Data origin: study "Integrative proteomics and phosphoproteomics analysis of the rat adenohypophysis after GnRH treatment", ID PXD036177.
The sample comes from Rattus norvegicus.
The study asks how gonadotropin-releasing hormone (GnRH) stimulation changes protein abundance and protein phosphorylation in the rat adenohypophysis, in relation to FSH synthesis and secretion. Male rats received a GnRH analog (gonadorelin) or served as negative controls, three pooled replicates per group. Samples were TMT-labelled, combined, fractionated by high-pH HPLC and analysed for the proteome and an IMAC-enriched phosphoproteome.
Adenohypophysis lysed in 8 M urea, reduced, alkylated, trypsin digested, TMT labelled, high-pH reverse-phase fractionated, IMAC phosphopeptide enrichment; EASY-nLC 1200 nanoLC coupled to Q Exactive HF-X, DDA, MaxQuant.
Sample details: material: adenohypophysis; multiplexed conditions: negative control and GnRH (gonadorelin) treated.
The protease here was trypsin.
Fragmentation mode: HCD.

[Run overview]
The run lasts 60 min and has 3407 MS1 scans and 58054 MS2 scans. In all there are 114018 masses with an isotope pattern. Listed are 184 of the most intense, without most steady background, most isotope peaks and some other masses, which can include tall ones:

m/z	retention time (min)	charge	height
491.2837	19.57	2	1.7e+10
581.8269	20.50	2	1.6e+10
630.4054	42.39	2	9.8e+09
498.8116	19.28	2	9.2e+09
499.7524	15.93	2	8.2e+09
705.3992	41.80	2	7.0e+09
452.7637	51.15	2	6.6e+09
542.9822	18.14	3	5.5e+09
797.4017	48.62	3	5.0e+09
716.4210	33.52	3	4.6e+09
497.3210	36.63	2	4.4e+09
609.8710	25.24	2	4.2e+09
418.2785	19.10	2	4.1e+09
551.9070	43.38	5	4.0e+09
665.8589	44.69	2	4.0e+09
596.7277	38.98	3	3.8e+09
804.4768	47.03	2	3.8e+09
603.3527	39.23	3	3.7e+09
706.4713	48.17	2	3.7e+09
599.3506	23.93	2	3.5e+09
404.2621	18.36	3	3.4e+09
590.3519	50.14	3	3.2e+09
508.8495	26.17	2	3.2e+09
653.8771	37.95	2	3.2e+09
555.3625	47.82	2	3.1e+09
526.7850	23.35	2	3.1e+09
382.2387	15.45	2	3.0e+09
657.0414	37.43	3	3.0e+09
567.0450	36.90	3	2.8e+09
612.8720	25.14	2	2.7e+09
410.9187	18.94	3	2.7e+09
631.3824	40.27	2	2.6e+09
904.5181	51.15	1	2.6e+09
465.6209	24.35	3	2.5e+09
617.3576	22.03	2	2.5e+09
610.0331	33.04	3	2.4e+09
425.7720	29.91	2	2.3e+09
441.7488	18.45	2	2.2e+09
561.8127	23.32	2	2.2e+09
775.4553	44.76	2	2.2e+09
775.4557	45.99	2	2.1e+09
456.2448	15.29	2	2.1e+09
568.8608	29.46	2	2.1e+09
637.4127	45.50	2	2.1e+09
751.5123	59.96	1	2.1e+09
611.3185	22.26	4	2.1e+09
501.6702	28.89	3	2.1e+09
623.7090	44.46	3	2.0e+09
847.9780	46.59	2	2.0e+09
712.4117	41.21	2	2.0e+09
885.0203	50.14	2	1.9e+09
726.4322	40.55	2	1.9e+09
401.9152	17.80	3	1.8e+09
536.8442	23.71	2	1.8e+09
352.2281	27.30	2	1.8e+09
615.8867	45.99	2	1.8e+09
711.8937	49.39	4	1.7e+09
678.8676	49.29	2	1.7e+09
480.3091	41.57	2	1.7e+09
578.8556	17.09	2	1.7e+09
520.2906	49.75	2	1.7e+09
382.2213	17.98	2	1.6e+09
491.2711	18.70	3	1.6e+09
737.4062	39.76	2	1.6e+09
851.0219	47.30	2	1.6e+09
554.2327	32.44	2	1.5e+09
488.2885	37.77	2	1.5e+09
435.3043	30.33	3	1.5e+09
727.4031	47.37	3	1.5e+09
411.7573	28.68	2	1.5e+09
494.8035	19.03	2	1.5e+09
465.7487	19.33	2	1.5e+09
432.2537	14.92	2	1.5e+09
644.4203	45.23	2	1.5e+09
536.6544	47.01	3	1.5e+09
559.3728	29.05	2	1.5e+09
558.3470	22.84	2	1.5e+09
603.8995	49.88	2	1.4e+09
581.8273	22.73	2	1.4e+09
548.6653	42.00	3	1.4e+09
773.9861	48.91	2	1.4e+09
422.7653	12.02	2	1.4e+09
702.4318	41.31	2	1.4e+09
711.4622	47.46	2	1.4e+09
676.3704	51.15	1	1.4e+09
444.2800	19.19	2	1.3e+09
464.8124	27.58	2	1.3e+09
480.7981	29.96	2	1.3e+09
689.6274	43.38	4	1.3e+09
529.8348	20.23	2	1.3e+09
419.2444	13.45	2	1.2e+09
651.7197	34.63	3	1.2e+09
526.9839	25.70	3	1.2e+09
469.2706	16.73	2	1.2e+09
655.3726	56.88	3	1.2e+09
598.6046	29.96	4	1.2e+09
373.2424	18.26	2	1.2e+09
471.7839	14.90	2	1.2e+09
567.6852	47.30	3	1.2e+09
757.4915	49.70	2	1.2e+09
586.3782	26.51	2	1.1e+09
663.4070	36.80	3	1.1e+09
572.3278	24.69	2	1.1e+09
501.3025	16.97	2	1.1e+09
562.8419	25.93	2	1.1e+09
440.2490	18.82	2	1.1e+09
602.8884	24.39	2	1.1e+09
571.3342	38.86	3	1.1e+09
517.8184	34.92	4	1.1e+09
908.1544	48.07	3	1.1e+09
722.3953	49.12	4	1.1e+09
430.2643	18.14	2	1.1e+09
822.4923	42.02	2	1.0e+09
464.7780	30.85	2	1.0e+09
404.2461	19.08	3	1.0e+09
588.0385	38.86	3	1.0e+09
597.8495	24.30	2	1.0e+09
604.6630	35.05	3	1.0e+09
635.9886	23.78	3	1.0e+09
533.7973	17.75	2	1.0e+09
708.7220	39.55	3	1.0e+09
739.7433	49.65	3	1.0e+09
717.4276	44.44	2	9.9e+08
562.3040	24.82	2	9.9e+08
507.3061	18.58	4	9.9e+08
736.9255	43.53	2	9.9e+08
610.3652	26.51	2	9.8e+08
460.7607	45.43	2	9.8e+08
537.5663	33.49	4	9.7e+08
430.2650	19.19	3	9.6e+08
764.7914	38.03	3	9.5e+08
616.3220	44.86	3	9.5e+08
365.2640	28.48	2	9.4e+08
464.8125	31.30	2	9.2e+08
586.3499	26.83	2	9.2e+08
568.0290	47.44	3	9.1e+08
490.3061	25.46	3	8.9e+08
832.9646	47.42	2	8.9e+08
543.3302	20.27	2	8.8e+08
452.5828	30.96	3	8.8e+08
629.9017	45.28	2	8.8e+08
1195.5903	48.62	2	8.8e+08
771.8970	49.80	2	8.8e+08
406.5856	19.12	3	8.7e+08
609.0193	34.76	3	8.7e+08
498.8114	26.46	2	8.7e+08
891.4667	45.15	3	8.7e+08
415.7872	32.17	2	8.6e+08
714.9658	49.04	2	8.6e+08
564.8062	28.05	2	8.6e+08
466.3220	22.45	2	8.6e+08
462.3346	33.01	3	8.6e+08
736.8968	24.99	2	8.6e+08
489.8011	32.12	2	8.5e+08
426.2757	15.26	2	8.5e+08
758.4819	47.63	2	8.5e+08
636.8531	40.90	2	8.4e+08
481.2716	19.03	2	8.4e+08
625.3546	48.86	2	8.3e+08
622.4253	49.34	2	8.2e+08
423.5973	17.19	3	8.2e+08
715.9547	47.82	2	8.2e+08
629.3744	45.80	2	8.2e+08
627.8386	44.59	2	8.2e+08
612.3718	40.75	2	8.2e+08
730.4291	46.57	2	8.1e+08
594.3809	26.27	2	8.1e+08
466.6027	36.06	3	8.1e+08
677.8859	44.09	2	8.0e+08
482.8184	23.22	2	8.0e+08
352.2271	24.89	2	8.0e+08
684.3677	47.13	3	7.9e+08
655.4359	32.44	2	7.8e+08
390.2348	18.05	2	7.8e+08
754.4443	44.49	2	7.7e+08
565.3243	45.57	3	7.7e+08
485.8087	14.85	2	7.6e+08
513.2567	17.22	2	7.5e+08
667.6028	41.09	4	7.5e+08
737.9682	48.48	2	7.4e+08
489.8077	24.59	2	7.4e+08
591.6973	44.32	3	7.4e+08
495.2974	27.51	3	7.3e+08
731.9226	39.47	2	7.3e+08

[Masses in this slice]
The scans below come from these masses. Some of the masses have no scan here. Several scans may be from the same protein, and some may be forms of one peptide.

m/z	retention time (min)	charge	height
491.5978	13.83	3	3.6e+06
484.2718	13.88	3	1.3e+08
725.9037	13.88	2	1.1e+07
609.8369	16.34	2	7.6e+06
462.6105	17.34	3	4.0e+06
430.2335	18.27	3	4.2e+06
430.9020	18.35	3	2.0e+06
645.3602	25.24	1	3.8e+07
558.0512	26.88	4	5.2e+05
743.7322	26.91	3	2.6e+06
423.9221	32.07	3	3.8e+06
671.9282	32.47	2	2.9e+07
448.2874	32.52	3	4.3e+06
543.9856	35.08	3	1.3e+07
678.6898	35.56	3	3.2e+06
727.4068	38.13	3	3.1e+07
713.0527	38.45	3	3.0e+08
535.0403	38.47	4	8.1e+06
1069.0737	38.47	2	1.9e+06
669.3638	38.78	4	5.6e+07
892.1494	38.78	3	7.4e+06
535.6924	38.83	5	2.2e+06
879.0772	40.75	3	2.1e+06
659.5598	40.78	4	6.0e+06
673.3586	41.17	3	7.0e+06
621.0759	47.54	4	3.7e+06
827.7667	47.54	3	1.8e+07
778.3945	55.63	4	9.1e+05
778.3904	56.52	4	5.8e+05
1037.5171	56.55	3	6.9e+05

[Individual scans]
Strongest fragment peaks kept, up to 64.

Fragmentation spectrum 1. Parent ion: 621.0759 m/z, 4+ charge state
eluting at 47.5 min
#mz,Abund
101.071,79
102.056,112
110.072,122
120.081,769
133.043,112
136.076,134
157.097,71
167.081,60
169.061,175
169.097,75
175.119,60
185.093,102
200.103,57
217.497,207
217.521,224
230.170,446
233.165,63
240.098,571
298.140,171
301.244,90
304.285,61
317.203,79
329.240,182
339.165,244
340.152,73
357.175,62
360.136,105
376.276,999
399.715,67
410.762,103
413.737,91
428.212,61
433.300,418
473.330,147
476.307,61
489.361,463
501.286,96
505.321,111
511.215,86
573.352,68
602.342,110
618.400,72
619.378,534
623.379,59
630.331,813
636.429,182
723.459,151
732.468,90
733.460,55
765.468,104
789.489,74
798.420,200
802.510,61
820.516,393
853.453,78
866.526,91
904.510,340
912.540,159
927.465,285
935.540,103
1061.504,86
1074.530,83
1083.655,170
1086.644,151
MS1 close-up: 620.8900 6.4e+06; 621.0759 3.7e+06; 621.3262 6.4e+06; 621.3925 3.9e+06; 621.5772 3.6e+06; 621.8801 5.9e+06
Proposed peptides:
- [TMT6plex]-SPSEPAEFC[Carbamidomethyl]AQLDPSFIK[TMT6plex] (prob. 0.99)
Ions assigned: y1 = 376.276, b4 = 630.331, immonium F = 120.081, y2 = 489.361, tag ion = 230.170, y5 = 820.516, b7 = 927.465, b6 = 798.420, y3 = 636.429, EPA internal = 298.140, y4 = 723.459, immonium E = 102.056, immonium C(cam) = 133.043, C[Carbamidomethyl]AQ internal = 360.136, y6 = 935.540, y5 2+ = 410.762, PS internal = 185.093, b3 = 501.286, b8 = 1074.530, immonium Q = 101.071, b1 = 317.203, PA internal = 169.097, PS-CO internal = 157.097, QLD internal = 357.175, AQLD internal = 428.212, y5-H2O = 802.510, PS-H2O internal = 167.081, AQ internal = 200.103

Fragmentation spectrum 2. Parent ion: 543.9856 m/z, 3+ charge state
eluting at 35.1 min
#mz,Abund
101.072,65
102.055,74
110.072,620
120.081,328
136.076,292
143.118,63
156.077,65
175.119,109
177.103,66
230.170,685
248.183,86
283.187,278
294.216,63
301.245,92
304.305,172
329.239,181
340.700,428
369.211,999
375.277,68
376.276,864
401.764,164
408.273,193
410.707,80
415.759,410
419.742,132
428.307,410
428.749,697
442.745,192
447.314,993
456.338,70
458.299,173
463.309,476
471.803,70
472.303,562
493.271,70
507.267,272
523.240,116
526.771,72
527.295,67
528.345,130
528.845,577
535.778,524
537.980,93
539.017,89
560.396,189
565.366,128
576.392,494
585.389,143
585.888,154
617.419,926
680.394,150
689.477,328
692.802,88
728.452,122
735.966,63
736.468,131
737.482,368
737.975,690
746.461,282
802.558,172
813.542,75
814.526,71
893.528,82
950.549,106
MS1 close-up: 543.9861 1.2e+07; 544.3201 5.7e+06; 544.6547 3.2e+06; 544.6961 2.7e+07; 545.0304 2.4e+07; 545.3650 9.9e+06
Proposed peptides:
- [TMT6plex]-VVHDGFEGLAK[TMT6plex] (prob. 0.99)
Ions assigned: b5 2+ = 369.211, y2 = 447.314, y4 = 617.419, y1 = 376.276, tag ion = 230.170, immonium H = 110.072, b8 2+ = 535.778, b4 2+ = 340.700, b2 = 428.307, immonium F = 120.081, y5 = 746.461, b3 2+ = 283.187, b7 2+ = 507.267, b6 2+ = 442.745, y3 = 560.396, b1 = 329.239, b4 = 680.394, b3 = 565.366, y5-H2O = 728.452, y7 = 950.549, precursor-H2O 3+ = 537.980, a1 = 301.245, y6 = 893.528, immonium E = 102.055, b8-H2O 2+ = 526.771

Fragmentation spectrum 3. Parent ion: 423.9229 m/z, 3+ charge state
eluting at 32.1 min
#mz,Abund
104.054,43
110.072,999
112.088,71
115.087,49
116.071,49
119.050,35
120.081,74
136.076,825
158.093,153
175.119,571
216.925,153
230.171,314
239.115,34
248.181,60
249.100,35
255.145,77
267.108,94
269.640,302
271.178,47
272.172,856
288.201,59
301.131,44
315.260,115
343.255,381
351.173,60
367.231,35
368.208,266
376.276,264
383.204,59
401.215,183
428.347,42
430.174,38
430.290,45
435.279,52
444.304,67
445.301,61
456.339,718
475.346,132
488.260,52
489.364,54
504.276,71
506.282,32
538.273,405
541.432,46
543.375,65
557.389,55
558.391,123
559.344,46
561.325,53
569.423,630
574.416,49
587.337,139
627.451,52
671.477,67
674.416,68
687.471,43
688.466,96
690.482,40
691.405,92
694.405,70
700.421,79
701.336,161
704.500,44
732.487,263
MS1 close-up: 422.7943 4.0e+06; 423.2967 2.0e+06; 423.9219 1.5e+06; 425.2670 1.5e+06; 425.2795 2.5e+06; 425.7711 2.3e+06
Proposed peptides:
- [TMT6plex]-ILLYHEPR (prob. 0.99)
Ions assigned: immonium H = 110.072, y2 = 272.172, immonium Y = 136.076, b2 = 456.339, b3 = 569.423, y1 = 175.119, y4 = 538.273, b1 = 343.255, tag ion = 230.171, y4 2+ = 269.640, b4 = 732.487, y3 = 401.215, y5 = 701.336, y1-NH3 = 158.093, a1 = 315.260, HE internal = 267.108, y2-NH3 = 255.145, immonium R-NH3 = 112.088, y5 2+ = 351.173, y3-H2O = 383.204, b5 2+ = 435.279, a3 = 541.432, YH internal = 301.131, a2 = 428.347, YHE internal = 430.174, HE-H2O internal = 249.100, HE-CO internal = 239.115

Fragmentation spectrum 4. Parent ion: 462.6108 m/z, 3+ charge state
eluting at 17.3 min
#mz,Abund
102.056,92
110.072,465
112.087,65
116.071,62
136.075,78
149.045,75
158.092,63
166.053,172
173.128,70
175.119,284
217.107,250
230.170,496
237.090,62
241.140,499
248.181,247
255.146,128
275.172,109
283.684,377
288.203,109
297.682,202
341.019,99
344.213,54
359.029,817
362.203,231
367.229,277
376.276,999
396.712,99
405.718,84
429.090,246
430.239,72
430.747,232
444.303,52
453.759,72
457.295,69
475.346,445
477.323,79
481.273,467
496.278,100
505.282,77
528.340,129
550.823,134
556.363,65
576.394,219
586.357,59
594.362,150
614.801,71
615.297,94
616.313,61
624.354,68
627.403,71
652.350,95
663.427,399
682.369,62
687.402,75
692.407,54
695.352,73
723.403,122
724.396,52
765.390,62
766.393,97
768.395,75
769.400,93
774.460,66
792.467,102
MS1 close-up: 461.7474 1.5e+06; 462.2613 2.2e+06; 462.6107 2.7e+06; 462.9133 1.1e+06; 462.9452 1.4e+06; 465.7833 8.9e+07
Proposed peptides:
- [TMT6plex]-HNLESTVK[TMT6plex] (prob. 0.99)
Ions assigned: y1 = 376.276, b2 2+ = 241.140, tag ion = 230.170, b2 = 481.273, immonium H = 110.072, y2 = 475.346, y4 = 663.427, b1 = 367.229, b4 2+ = 362.203, y3 = 576.394, b3 2+ = 297.682, b3 = 594.362, b4 = 723.403, y5 = 792.467, b5-H2O 2+ = 396.712, immonium E = 102.056, b5 2+ = 405.718, y5-H2O = 774.460

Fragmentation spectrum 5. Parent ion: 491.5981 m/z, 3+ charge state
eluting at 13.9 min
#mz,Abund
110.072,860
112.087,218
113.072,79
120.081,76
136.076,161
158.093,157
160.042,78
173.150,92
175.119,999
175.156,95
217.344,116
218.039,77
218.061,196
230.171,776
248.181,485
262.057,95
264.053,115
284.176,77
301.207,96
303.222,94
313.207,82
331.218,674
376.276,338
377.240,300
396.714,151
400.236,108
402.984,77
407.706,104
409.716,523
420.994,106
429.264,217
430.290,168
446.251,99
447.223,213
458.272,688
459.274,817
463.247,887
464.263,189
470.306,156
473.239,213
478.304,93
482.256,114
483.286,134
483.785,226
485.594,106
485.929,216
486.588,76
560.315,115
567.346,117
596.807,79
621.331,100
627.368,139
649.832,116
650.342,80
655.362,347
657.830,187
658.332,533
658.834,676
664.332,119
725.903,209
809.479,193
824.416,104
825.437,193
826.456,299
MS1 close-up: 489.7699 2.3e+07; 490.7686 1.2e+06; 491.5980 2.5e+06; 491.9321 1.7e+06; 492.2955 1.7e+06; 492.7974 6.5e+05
Proposed peptides: unidentified

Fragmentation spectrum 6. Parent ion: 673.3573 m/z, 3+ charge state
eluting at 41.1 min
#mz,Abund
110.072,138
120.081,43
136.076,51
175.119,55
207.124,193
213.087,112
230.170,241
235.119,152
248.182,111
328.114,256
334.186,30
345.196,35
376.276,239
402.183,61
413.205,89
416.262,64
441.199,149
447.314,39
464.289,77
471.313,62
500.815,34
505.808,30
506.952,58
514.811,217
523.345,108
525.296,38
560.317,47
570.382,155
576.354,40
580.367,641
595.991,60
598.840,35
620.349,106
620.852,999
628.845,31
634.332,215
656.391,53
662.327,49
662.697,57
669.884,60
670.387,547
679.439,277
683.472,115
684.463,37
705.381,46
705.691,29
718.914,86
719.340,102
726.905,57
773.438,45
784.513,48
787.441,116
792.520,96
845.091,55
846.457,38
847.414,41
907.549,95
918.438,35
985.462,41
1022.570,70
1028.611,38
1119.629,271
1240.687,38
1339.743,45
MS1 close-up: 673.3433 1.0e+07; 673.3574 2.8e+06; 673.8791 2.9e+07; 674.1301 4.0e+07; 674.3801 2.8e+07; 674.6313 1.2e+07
Proposed peptides:
- [TMT6plex]-AIGVLTSGGDAQGMN[Deamidated]AAVR (prob. 0.85)
- something else (prob. 0.15)
Ions assigned: tag ion = 230.170, b4 = 570.382, b5 = 683.472, y7 = 719.340, y4 = 416.262, b3 = 471.313, y1 = 175.119, y6 = 662.327, b6 = 784.513, y8 = 847.414, y9 = 918.438

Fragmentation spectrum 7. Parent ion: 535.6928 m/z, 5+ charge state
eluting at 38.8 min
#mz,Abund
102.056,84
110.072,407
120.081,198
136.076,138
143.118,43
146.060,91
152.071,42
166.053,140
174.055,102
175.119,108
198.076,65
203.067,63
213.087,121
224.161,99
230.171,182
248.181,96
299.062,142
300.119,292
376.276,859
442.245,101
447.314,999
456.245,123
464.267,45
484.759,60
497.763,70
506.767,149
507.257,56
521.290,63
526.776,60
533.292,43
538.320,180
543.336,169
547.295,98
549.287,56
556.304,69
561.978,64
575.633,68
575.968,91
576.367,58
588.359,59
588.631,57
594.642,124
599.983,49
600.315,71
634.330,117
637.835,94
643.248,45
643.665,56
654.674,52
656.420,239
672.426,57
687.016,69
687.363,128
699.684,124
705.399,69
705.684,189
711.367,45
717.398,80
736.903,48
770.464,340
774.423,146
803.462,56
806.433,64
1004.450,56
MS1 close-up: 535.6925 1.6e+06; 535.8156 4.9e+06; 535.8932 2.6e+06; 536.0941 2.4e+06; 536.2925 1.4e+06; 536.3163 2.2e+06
Proposed peptides:
- [TMT6plex]-TGISEGHTVYVVHDGFEGLAK[TMT6plex] (prob. 0.99)
Ions assigned: y2 = 447.314, y1 = 376.276, immonium H = 110.072, immonium F = 120.081, b18 3+ = 705.684, tag ion = 230.171, b8 2+ = 506.767, b6 = 774.423, immonium Y = 136.076, b11 2+ = 687.363, b15 3+ = 594.642, b7 2+ = 456.245, y2 2+ = 224.161, b9-H2O 2+ = 547.295, b10 2+ = 637.835, b14 3+ isotope = 575.968, immonium E = 102.056, b5 = 717.398, b8-H2O 2+ = 497.763, b9 2+ = 556.304, b14 3+ = 575.633, b4 = 588.359, b16 3+ = 643.665, b12 2+ = 736.903, y8 2+ = 533.292

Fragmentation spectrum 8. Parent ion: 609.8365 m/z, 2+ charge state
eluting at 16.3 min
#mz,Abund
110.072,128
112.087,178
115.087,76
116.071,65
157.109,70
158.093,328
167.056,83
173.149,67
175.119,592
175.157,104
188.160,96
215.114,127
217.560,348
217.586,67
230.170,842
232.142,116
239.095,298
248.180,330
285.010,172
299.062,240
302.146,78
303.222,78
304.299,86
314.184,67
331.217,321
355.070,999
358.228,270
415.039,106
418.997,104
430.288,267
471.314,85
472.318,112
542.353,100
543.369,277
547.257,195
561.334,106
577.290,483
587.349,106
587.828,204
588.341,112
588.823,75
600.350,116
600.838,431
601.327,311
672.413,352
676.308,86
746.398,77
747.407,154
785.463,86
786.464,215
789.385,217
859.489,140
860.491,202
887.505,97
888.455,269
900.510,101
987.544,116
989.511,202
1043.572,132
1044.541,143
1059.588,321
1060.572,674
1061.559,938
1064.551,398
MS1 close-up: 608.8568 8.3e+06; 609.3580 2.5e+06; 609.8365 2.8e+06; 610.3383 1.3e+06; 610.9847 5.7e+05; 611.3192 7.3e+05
Proposed peptides:
- [TMT6plex]-TVLENNSGR (prob. 0.99)
Ions assigned: tag ion = 230.170, y1 = 175.119, precursor-H2O 2+ = 600.838, b4 = 672.413, y1-NH3 = 158.093, b1 = 331.217, precursor-NH3 2+ = 601.327, b3 = 543.369, y8 = 888.455, b2 = 430.288, y7 = 789.385, b5 = 786.464, y5 = 547.257, immonium R-NH3 = 112.087, b8 = 1044.541, y2-NH3 = 215.114, y2 = 232.142, b7 = 987.544, b6 = 900.510, y6 = 676.308, y3-NH3 = 302.146, a1 = 303.222, y1-H2O = 157.109

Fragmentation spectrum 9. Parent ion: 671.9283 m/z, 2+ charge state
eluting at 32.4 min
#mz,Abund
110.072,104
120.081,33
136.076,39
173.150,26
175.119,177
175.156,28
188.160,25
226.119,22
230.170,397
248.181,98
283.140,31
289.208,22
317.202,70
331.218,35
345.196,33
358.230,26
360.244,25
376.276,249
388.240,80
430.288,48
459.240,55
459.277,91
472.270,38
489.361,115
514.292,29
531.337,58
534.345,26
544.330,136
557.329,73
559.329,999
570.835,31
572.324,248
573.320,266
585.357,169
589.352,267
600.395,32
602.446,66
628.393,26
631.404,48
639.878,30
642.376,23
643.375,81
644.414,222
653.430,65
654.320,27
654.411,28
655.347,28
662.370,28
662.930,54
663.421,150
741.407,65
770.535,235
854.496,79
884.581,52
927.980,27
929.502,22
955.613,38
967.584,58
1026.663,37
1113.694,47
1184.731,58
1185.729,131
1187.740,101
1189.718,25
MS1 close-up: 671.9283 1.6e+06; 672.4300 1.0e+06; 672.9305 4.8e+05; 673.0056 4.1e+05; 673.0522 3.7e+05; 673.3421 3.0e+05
Proposed peptides:
- [TMT6plex]-SAANPALLK[TMT6plex] (prob. 0.99)
Ions assigned: tag ion = 230.170, b4 = 573.320, y1 = 376.276, y5 = 770.535, precursor-NH3 2+ = 663.421, y2 = 489.361, b3 = 459.277, b2 = 388.240, b7 = 854.496, b1 = 317.202, y3 = 602.446, b6 = 741.407, b8 = 967.584, y6 = 884.581, y7 = 955.613, ANP internal = 283.140, a2 = 360.244, a1 = 289.208

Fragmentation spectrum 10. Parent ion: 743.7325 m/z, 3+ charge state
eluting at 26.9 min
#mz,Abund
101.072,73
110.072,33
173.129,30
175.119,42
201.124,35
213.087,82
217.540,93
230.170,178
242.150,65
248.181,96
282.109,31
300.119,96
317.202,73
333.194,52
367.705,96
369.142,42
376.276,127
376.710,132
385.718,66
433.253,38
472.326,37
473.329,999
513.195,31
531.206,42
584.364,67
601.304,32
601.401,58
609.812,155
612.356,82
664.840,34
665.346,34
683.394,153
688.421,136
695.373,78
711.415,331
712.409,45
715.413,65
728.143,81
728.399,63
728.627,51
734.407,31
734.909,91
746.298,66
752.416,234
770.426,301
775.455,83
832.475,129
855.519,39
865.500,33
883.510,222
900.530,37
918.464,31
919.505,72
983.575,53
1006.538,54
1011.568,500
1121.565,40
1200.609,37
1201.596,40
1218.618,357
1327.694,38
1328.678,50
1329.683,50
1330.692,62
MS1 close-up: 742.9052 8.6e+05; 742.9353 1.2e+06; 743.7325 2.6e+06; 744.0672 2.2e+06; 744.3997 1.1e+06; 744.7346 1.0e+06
Proposed peptides:
- [TMT6plex]-SPPTASLQPDSSGSSQPK[TMT6plex] (prob. 0.99)
Ions assigned: y2 = 473.329, b8 = 1011.568, y10 = 1218.618, b6 = 770.426, b6-H2O = 752.416, b7 = 883.510, tag ion = 230.170, y10 2+ = 609.812, b5 = 683.394, y4 = 688.421, y6 = 832.475, y1 = 376.276, PDS internal = 300.119, y5 = 775.455, b4 = 612.356, PD internal = 213.087, b1 = 317.202, immonium Q = 101.072, y7 = 919.505, y3-NH3 = 584.364, LQ internal = 242.150, y11-H2O 2nd isotope = 1330.692, y8 = 1006.538, a8 = 983.575, y11-H2O isotope = 1329.683, y11-H2O = 1328.678, PDSSGS internal = 531.206, y10-NH3 = 1201.596, y9 = 1121.565, a7 = 855.519, y10-H2O = 1200.609, SL internal = 201.124, y11-H2O 2+ isotope = 665.346, y11-H2O 2+ = 664.840, b7-H2O = 865.500, y10-NH3 2+ = 601.304, PDS-H2O internal = 282.109, SL-CO internal = 173.129

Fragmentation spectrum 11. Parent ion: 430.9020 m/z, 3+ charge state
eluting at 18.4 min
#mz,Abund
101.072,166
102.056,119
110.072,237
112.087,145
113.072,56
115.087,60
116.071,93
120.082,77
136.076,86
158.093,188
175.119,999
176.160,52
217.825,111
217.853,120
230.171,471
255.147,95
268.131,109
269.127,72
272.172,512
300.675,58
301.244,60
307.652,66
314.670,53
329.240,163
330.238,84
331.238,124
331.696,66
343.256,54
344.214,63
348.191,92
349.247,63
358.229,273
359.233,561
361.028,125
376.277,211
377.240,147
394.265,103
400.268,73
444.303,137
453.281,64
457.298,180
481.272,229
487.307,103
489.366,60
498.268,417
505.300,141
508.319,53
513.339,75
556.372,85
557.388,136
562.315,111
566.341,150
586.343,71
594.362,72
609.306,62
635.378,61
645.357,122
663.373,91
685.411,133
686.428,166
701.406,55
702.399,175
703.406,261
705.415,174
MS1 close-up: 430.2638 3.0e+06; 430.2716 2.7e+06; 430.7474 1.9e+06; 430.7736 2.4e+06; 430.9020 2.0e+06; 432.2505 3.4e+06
Proposed peptides:
- [TMT6plex]-FQGTQPEPR isolated at M+2 (prob. 0.99)
Ions assigned: y1 = 175.119, y2 = 272.172, tag ion = 230.171, y4 = 498.268, y1-NH3 = 158.093, immonium Q = 101.072, b1 = 377.240, immonium R-NH3 = 112.087, b2 = 505.300, b4-H2O = 645.357, immonium E = 102.056, b3 = 562.315, y2-NH3 = 255.147, b4 = 663.373, immonium F = 120.082, a1 = 349.247, y5-NH3 = 609.306

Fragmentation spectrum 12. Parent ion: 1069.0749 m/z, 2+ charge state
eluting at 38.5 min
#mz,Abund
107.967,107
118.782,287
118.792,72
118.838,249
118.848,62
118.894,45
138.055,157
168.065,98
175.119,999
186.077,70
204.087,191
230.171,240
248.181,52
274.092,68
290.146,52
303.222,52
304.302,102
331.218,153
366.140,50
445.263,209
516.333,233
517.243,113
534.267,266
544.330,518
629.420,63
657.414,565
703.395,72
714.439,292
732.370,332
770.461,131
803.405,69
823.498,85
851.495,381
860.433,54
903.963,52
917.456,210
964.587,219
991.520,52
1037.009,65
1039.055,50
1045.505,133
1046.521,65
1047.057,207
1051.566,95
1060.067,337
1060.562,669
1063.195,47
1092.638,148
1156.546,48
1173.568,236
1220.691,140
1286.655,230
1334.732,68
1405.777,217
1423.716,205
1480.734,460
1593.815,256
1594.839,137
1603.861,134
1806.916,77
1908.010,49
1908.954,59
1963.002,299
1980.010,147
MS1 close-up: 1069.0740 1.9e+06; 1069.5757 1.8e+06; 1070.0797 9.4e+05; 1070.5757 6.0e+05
Proposed peptides:
- [TMT6plex]-TNVLGHLQQGGAPTPFDR (prob. 0.99)
Ions assigned: y1 = 175.119, precursor-NH3 2+ = 1060.562, b4 = 657.414, b3 = 544.330, y14 = 1480.734, b6 = 851.495, precursor-H2O 2+ = 1060.067, y6 = 732.370, b17 = 1963.002, b5 = 714.439, y4 = 534.267, y15 = 1593.815, tag ion = 230.171, y11 = 1173.568, a3 = 516.333, y12 = 1286.655, b7 = 964.587, b12 = 1405.777, y9 = 917.456, b2 = 445.263, y13 = 1423.716, b1 = 331.218, b8 = 1092.638, b9 = 1220.691, b14 = 1603.861, y10 = 1045.505, y4-NH3 = 517.243, a6 = 823.498, y17 = 1806.916, b12 2+ = 703.395, y7 = 803.405, b11 = 1334.732, a4 = 629.420, y8 = 860.433, y2 = 290.146, y17 2+ = 903.963, a1 = 303.222, y11-NH3 = 1156.546

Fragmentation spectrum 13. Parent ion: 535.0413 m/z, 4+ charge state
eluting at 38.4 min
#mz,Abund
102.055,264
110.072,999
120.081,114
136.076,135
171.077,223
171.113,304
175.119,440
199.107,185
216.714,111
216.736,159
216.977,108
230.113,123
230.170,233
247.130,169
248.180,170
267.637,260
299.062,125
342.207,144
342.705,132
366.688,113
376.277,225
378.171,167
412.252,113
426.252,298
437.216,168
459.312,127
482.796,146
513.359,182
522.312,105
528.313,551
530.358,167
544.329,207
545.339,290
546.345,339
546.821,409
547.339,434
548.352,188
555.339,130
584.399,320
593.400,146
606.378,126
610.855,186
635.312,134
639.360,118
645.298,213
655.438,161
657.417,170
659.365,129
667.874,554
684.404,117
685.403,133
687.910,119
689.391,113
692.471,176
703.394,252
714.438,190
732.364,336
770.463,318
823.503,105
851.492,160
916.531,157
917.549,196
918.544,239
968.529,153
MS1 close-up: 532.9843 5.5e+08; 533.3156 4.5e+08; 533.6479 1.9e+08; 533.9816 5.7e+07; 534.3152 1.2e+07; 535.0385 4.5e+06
The same neutral mass as scan 12, in a different charge state and at about the same time. The peaks in common include scan 12's b3, b4, b5, b6, b12 2+, y1 and y6.
Proposed peptides:
- [TMT6plex]-TNVLGHLQQGGAPTPFDR (prob. 0.99)
Ions assigned: immonium H = 110.072, b11 2+ = 667.874, y1 = 175.119, b8 2+ = 546.821, y6 = 732.364, b6 2+ = 426.252, y4 2+ = 267.637, b12 2+ = 703.394, tag ion = 230.170, b3 = 544.329, b5 = 714.438, b9 2+ = 610.855, b4 = 657.417, y3 = 437.216, b6 = 851.492, b7 2+ = 482.796, y5 = 635.312, b11-NH3 2+ = 659.365, b10 2+ = 639.360, immonium F = 120.081, y6 2+ = 366.688, a6 = 823.503

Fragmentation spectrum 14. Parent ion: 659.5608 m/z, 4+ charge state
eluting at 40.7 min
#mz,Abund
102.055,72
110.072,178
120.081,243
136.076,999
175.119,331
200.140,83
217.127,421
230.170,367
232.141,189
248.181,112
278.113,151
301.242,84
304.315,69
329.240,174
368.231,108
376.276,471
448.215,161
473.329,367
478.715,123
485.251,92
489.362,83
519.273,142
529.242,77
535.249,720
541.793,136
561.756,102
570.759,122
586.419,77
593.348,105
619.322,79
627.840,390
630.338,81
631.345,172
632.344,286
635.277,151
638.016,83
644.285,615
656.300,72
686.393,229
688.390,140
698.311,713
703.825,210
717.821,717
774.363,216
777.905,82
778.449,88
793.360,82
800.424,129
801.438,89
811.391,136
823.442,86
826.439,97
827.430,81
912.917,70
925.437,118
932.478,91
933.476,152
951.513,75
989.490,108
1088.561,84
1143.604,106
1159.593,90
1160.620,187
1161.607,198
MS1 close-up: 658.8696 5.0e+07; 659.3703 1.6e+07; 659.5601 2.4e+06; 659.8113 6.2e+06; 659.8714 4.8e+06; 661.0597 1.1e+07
Proposed peptides:
- [TMT6plex]-C[Carbamidomethyl]HEHYTTEFLYNLYSSEGR (prob. 0.99)
Ions assigned: immonium Y = 136.076, y5 = 535.249, b9 2+ = 717.821, y6 = 698.311, b8 2+ = 644.285, tag ion = 230.170, y1 = 175.119, immonium F = 120.081, b10 2+ = 774.363, y2 = 232.141, immonium H = 110.072, y4 = 448.215, YN internal = 278.113, b8-H2O 2+ = 635.277, y7 = 811.391, b5 2+ = 478.715, b7-H2O 2+ = 570.759, y8 = 925.437, b4 = 793.360, b6 2+ = 529.242, immonium E = 102.055, b3 = 656.300, b12 2+ = 912.917

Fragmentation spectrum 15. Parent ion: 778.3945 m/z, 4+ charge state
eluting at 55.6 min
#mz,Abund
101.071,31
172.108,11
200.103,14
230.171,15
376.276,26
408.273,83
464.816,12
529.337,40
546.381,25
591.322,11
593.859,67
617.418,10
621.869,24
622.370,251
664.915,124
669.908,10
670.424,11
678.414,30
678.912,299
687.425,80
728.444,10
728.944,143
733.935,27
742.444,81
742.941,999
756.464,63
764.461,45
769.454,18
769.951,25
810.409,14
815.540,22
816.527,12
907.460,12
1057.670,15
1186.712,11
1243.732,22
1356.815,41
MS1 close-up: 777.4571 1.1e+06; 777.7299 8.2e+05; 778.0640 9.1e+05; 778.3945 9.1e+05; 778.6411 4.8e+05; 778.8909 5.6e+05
Proposed peptides:
- [TMT6plex]-MVMPSWFDLM[Oxidation]GLSPDAPEDEAGIK[TMT6plex] (prob. 0.45)
- [TMT6plex]-M[Oxidation]VMPSWFDLMGLSPDAPEDEAGIK[TMT6plex] (prob. 0.10)
- something else (prob. 0.45)
Ions assigned (top candidate): y1 = 376.276, y3 = 546.381, tag ion = 230.171, b3 = 591.322, y4 = 617.418, y5-H2O = 728.444

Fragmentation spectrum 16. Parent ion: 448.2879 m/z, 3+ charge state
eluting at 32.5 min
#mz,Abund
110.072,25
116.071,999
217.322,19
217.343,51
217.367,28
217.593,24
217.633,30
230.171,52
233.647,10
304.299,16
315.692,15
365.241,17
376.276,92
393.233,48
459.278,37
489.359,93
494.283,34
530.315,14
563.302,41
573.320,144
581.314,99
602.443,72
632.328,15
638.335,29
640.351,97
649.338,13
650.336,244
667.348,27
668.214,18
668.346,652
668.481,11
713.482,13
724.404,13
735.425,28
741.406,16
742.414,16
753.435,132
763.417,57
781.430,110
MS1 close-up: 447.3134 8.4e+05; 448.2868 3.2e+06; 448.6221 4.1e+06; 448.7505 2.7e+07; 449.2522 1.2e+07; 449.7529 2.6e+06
Same neutral mass as scan 9, at another charge and at about the same time. Shared peaks include that scan's b3, b4, b6, y1, y2 and y3.
Proposed peptides:
- [TMT6plex]-SAANPALLK[TMT6plex] (prob. 0.90)
Ions assigned: b4 = 573.320, y2 = 489.359, y1 = 376.276, y3 = 602.443, tag ion = 230.171, b3 = 459.278, b6 = 741.406

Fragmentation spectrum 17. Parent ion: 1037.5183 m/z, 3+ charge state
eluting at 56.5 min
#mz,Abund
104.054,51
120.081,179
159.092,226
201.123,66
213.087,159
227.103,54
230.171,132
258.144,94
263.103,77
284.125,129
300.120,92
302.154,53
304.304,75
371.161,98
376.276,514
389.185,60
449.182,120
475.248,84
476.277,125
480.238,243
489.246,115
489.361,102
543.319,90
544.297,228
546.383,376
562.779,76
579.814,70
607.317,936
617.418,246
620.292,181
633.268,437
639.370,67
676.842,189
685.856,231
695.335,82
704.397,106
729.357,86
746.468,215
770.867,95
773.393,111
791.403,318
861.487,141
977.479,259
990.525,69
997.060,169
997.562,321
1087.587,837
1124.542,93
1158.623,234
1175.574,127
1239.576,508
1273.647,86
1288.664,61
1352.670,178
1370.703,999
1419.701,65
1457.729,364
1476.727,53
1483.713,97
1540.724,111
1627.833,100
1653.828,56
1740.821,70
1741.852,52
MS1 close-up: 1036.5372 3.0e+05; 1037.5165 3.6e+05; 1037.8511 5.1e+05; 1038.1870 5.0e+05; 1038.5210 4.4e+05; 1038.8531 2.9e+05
Proposed peptides:
- [TMT6plex]-M[Oxidation]VMPSWFDLMGLSPDAPEDEAGIK[TMT6plex] (prob. 0.98)
Ions assigned: y11 = 1370.703, b3 = 607.317, y8 = 1087.587, y1 = 376.276, b8 = 1239.576, PSWFD internal = 633.268, y3 = 546.383, y12 = 1457.729, b5 = 791.403, b6 = 977.479, y4 = 617.418, y9 = 1158.623, y11 2+ = 685.856, y8 2+ = 544.297, immonium W = 159.092, y5 = 746.468, y11-H2O 2+ = 676.842, immonium F = 120.081, b9 = 1352.670, PD internal = 213.087, y6 = 861.487, tag ion = 230.171, PDA internal = 284.125, b8-CH4SO = 1175.574, b2 = 476.277, WFD internal = 449.182, b5-H2O = 773.393, b11 = 1540.724, y2 = 489.361, y14 = 1627.833, b10 = 1483.713, GLS internal = 258.144, b7 = 1124.542, SPD internal = 300.120, b3-CH4SO = 543.319, y10 = 1273.647, FD internal = 263.103, y9 2+ = 579.814, b13 = 1740.821, y7 = 990.525, LS internal = 201.123, b10-CH4SO = 1419.701, b9-CH4SO = 1288.664, MGLS internal = 389.185, b12 = 1653.828, PE internal = 227.103, b11-CH4SO = 1476.727, LMG internal = 302.154, y15-NH3 = 1741.852, immonium M = 104.054

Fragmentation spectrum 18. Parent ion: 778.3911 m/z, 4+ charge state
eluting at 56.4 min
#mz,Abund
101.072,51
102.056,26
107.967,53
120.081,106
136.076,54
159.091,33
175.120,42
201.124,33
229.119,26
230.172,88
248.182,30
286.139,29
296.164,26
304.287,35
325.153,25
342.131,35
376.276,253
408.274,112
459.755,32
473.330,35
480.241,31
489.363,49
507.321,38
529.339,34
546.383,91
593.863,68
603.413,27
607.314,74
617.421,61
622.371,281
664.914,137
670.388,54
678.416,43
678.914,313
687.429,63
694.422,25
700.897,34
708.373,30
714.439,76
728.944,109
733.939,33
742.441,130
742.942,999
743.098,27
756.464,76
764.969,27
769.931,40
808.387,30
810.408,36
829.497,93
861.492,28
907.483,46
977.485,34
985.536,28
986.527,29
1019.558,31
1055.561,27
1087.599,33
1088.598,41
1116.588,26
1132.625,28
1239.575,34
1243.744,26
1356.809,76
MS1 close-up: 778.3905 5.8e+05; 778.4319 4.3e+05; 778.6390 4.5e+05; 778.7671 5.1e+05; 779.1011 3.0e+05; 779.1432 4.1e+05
Same neutral mass as scan 17, at another charge and at about the same time. The peaks in common include scan 17's b6, b8, y1, y2, y3, y4, y6 and y8.
Proposed peptides:
- [TMT6plex]-M[Oxidation]VMPSWFDLMGLSPDAPEDEAGIK[TMT6plex] (prob. 0.70)
- [TMT6plex]-MVM[Oxidation]PSWFDLMGLSPDAPEDEAGIK[TMT6plex] (prob. 0.20)
Ions assigned (top candidate): y1 = 376.276, immonium F = 120.081, y3 = 546.383, tag ion = 230.172, b3 = 607.314, y4 = 617.421, y2 = 489.363, y8 isotope = 1088.598, b8 = 1239.575, b6 = 977.485, immonium W = 159.091, y8 = 1087.599, y6 = 861.492, immonium E = 102.056

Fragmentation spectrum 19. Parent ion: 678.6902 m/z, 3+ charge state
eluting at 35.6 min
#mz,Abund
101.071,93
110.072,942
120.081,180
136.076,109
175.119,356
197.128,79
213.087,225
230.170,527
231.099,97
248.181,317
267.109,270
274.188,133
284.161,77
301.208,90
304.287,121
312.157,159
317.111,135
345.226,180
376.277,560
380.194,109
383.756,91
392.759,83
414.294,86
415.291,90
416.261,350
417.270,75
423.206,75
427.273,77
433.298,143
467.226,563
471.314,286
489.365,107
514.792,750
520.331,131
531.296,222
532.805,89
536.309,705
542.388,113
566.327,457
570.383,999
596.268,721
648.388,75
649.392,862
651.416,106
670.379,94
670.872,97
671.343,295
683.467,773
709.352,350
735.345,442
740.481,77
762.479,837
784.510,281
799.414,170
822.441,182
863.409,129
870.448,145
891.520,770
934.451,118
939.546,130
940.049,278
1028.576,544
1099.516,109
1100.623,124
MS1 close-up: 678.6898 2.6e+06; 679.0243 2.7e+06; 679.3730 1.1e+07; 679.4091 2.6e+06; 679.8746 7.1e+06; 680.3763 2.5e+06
Relative to scan 6, this peptide measures about 16.00 Da heavier. The peaks in common include that scan's b3, b4, b5, b6, y1 and y4. Shifted by that mass: that scan's y7 to 735.345, y8 to 863.409, y9 to 934.451.
Proposed peptides:
- [TMT6plex]-AIGVLTSGGDAQGM[Oxidation]N[Deamidated]AAVR (prob. 0.99)
Ions assigned: b4 = 570.383, b5 = 683.467, tag ion = 230.170, y7 = 735.345, y1 = 175.119, y4 = 416.261, b3 = 471.314, b6 = 784.510, y5 = 531.296, y3 = 345.226, y9-CH4SO = 870.448, SGGD internal = 317.111, y2 = 274.188, y8 = 863.409, b10 = 1100.623, y9 = 934.451, a4 = 542.388, y12-CH4SO = 1099.516, immonium Q = 101.071, b1 = 301.208, b2 = 414.294

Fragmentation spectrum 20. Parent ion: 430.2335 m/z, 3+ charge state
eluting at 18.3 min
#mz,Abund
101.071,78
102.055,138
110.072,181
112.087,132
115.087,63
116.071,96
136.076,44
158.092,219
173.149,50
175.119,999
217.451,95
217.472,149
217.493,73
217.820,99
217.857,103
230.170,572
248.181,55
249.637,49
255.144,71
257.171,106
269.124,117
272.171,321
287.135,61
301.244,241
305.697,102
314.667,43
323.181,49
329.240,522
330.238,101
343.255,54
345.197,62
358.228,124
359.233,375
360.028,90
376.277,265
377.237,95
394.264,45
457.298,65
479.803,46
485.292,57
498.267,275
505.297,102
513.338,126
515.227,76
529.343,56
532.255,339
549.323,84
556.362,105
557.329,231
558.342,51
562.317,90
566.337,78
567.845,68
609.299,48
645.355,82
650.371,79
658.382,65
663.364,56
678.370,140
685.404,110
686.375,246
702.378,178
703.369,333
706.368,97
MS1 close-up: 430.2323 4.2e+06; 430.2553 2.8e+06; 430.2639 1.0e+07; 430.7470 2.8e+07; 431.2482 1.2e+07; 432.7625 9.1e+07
Proposed peptides:
- [TMT6plex]-FQGTQPEPR (prob. 0.99)
Ions assigned: y1 = 175.119, tag ion = 230.170, y2 = 272.171, y4 = 498.267, y1-NH3 = 158.092, immonium E = 102.055, immonium R-NH3 = 112.087, QGT-H2O internal = 269.124, b2 = 505.297, b1 = 377.237, b3 = 562.317, b4-H2O = 645.355, immonium Q = 101.071, y2-NH3 = 255.144, QGT internal = 287.135, b4 = 663.364, y4 2+ = 249.637, y5-NH3 = 609.299

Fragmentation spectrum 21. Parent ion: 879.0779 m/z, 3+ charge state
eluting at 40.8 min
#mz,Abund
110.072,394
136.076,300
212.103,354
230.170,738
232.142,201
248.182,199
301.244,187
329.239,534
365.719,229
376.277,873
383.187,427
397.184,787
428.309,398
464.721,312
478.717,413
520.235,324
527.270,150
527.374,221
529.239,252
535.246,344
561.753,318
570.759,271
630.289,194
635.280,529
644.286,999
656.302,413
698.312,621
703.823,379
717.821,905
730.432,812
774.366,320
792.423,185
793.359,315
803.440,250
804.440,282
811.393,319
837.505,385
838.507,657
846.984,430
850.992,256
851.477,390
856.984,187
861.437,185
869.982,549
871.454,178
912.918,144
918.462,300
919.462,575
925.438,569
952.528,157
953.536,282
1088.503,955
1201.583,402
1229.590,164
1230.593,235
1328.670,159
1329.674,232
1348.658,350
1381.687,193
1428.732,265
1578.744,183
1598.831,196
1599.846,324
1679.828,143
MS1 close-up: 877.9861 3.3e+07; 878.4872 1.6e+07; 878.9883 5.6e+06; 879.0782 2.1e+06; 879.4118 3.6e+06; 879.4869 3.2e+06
The same neutral mass as scan 14, at another charge and at about the same time. The peaks in common include scan 14's b9 2+, b10 2+, b12 2+, y2, y5, y6, y7 and y8.
Proposed peptides:
- [TMT6plex]-C[Carbamidomethyl]HEHYTTEFLYNLYSSEGR (prob. 0.99)
Ions assigned: b8 2+ = 644.286, y9 = 1088.503, b9 2+ = 717.821, b4 2+ = 397.184, tag ion = 230.170, y6 = 698.312, y8 = 925.438, b8-H2O 2+ = 635.280, b5 2+ = 478.717, b3 = 656.302, y10 = 1201.583, immonium H = 110.072, y11 = 1348.658, y5 = 535.246, b6-H2O 2+ = 520.235, b10 2+ = 774.366, y7 = 811.393, b4 = 793.359, immonium Y = 136.076, b7-H2O 2+ = 570.759, b6 2+ = 529.239, y2 = 232.142, y13 = 1578.744, b12 2+ = 912.918

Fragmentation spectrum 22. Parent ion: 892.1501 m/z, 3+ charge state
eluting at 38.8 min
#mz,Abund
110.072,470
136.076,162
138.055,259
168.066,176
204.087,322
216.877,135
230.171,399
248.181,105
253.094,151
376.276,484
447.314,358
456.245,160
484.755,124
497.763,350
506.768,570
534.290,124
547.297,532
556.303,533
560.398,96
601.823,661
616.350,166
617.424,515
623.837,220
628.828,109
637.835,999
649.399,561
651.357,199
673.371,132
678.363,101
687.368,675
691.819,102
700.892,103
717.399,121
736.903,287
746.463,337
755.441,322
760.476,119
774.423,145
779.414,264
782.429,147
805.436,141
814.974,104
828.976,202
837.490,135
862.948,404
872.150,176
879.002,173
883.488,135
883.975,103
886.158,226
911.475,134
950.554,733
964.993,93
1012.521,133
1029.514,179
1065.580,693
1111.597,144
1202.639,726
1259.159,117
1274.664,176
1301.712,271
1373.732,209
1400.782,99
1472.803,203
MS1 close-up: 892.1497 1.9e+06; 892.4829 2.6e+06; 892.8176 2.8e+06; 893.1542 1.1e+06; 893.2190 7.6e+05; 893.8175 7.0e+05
Same neutral mass as scan 7, at another charge and at about the same time. The peaks in common include that scan's b7 2+, b8 2+, b9 2+, b10 2+, b11 2+, b12 2+, y1 and y2.
Proposed peptides:
- [TMT6plex]-TGISEGHTVYVVHDGFEGLAK[TMT6plex] (prob. 0.99)
Ions assigned: b10 2+ = 637.835, y7 = 950.554, y9 = 1202.639, y8 = 1065.580, b11 2+ = 687.368, y9 2+ = 601.823, b8 2+ = 506.768, b9 2+ = 556.303, b9-H2O 2+ = 547.297, y4 = 617.424, y1 = 376.276, immonium H = 110.072, b14 2+ = 862.948, tag ion = 230.171, y2 = 447.314, b8-H2O 2+ = 497.763, y5 = 746.463, b12 2+ = 736.903, y10 = 1301.712, b11 = 1373.732, b12 = 1472.803, y10 2+ = 651.357, b17 2+ = 1029.514, b10 = 1274.664, immonium Y = 136.076, b7 2+ = 456.245, HD internal = 253.094, y12 2+ = 782.429, b6 = 774.423, b9 = 1111.597, b13 2+ = 805.436, a7 = 883.488, b7 = 911.475, b8 = 1012.521, b5 = 717.399, b10-H2O 2+ = 628.828, y11 2+ = 700.892, b11-H2O 2+ = 678.363, y11 = 1400.782, y3 = 560.398, b16 2+ = 964.993

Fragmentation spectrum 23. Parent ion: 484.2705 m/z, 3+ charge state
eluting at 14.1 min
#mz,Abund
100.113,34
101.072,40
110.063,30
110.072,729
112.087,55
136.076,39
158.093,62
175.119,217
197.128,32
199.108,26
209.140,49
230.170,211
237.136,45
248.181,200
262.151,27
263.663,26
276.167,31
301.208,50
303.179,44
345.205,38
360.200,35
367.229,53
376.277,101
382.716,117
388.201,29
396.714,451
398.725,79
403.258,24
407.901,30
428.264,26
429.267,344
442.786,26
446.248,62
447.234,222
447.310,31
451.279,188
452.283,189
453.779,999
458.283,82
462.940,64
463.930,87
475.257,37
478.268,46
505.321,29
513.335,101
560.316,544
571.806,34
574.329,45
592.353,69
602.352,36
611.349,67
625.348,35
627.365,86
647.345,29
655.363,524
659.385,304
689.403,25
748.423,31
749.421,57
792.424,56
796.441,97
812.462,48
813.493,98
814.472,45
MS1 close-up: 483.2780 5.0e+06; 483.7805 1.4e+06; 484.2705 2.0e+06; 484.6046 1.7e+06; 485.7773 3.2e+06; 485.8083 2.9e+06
Proposed peptides:
- [TMT6plex]-AQPEHVISQGR (prob. 0.99)
Ions assigned: immonium H = 110.072, y5 = 560.316, b4 = 655.363, b5 2+ = 396.714, b2 = 429.267, y6 = 659.385, y4 = 447.234, y1 = 175.119, tag ion = 230.170, y7 = 796.441, a4 = 627.365, y7 2+ = 398.725, y1-NH3 = 158.093, b6 2+ = 446.248, b5 = 792.424, immonium R-NH3 = 112.087, b1 = 301.208, HV-CO internal = 209.140, precursor-H2O 3+ = 478.268, HV internal = 237.136, immonium Q = 101.072, y3 = 360.200, b5-NH3 2+ = 388.201

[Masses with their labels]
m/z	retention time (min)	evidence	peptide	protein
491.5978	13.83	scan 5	unassigned	-
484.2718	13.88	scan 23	[TMT6plex]-AQPEHVISQGR	Mpst
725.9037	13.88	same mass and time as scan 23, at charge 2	[TMT6plex]-AQPEHVISQGR	Mpst
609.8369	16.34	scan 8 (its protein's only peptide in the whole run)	[TMT6plex]-TVLENNSGR	Chd2 (rests on one peptide)
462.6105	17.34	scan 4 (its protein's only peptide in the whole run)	[TMT6plex]-HNLESTVK[TMT6plex]	Dzip3 (rests on one peptide)
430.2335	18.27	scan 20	[TMT6plex]-FQGTQPEPR	Mpst
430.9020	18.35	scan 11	[TMT6plex]-FQGTQPEPR isolated at M+2	Mpst
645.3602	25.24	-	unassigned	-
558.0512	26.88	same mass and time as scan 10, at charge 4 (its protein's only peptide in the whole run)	[TMT6plex]-SPPTASLQPDSSGSSQPK[TMT6plex]	Ppfibp2 (rests on one peptide)
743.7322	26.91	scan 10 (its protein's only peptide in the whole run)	[TMT6plex]-SPPTASLQPDSSGSSQPK[TMT6plex]	Ppfibp2 (rests on one peptide)
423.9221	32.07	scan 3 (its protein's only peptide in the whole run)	[TMT6plex]-ILLYHEPR	Pwwp3a (rests on one peptide)
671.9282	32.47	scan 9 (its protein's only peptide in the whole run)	[TMT6plex]-SAANPALLK[TMT6plex]	Nup88 (rests on one peptide)
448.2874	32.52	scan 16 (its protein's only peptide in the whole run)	[TMT6plex]-SAANPALLK[TMT6plex]	Nup88 (rests on one peptide)
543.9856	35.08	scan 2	[TMT6plex]-VVHDGFEGLAK[TMT6plex]	Pfkl (or a close relative)
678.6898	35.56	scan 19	[TMT6plex]-AIGVLTSGGDAQGM[Oxidation]N[Deamidated]AAVR	Pfkl (or a close relative)
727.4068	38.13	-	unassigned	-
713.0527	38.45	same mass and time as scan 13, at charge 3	[TMT6plex]-TNVLGHLQQGGAPTPFDR	Pfkl
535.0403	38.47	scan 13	[TMT6plex]-TNVLGHLQQGGAPTPFDR	Pfkl
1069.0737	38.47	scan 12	[TMT6plex]-TNVLGHLQQGGAPTPFDR	Pfkl
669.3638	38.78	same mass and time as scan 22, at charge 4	[TMT6plex]-TGISEGHTVYVVHDGFEGLAK[TMT6plex]	Pfkl
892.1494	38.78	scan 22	[TMT6plex]-TGISEGHTVYVVHDGFEGLAK[TMT6plex]	Pfkl
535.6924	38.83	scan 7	[TMT6plex]-TGISEGHTVYVVHDGFEGLAK[TMT6plex]	Pfkl
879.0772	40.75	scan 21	[TMT6plex]-C[Carbamidomethyl]HEHYTTEFLYNLYSSEGR	Pfkl
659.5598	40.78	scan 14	[TMT6plex]-C[Carbamidomethyl]HEHYTTEFLYNLYSSEGR	Pfkl
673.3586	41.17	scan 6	[TMT6plex]-AIGVLTSGGDAQGMN[Deamidated]AAVR	Pfkl (or a close relative)
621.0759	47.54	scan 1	[TMT6plex]-SPSEPAEFC[Carbamidomethyl]AQLDPSFIK[TMT6plex]	Mpst
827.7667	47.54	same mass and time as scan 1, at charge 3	[TMT6plex]-SPSEPAEFC[Carbamidomethyl]AQLDPSFIK[TMT6plex]	Mpst
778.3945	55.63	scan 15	[TMT6plex]-MVMPSWFDLM[Oxidation]GLSPDAPEDEAGIK[TMT6plex] (only a guess)	Lypla2, if the peptide is right
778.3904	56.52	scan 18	[TMT6plex]-M[Oxidation]VMPSWFDLMGLSPDAPEDEAGIK[TMT6plex] (site uncertain)	Lypla2
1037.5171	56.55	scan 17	[TMT6plex]-M[Oxidation]VMPSWFDLMGLSPDAPEDEAGIK[TMT6plex]	Lypla2

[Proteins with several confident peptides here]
- Scans 1, 11, 20 and 23: 3 peptides of 3-mercaptopyruvate sulfurtransferase (Mpst, P97532). These scans cover residues 147-164, 189-197 and 283-293 of its 297 residues.
- Scans 2, 6, 7, 12, 13, 14, 19, 21 and 22: 5 peptides of ATP-dependent 6-phosphofructokinase, liver type (Pfkl, P30835). These scans cover residues 17-35, 424-444, 630-648 and 655-672 of its 780 residues. 2 of the peptides could also come from a close relative.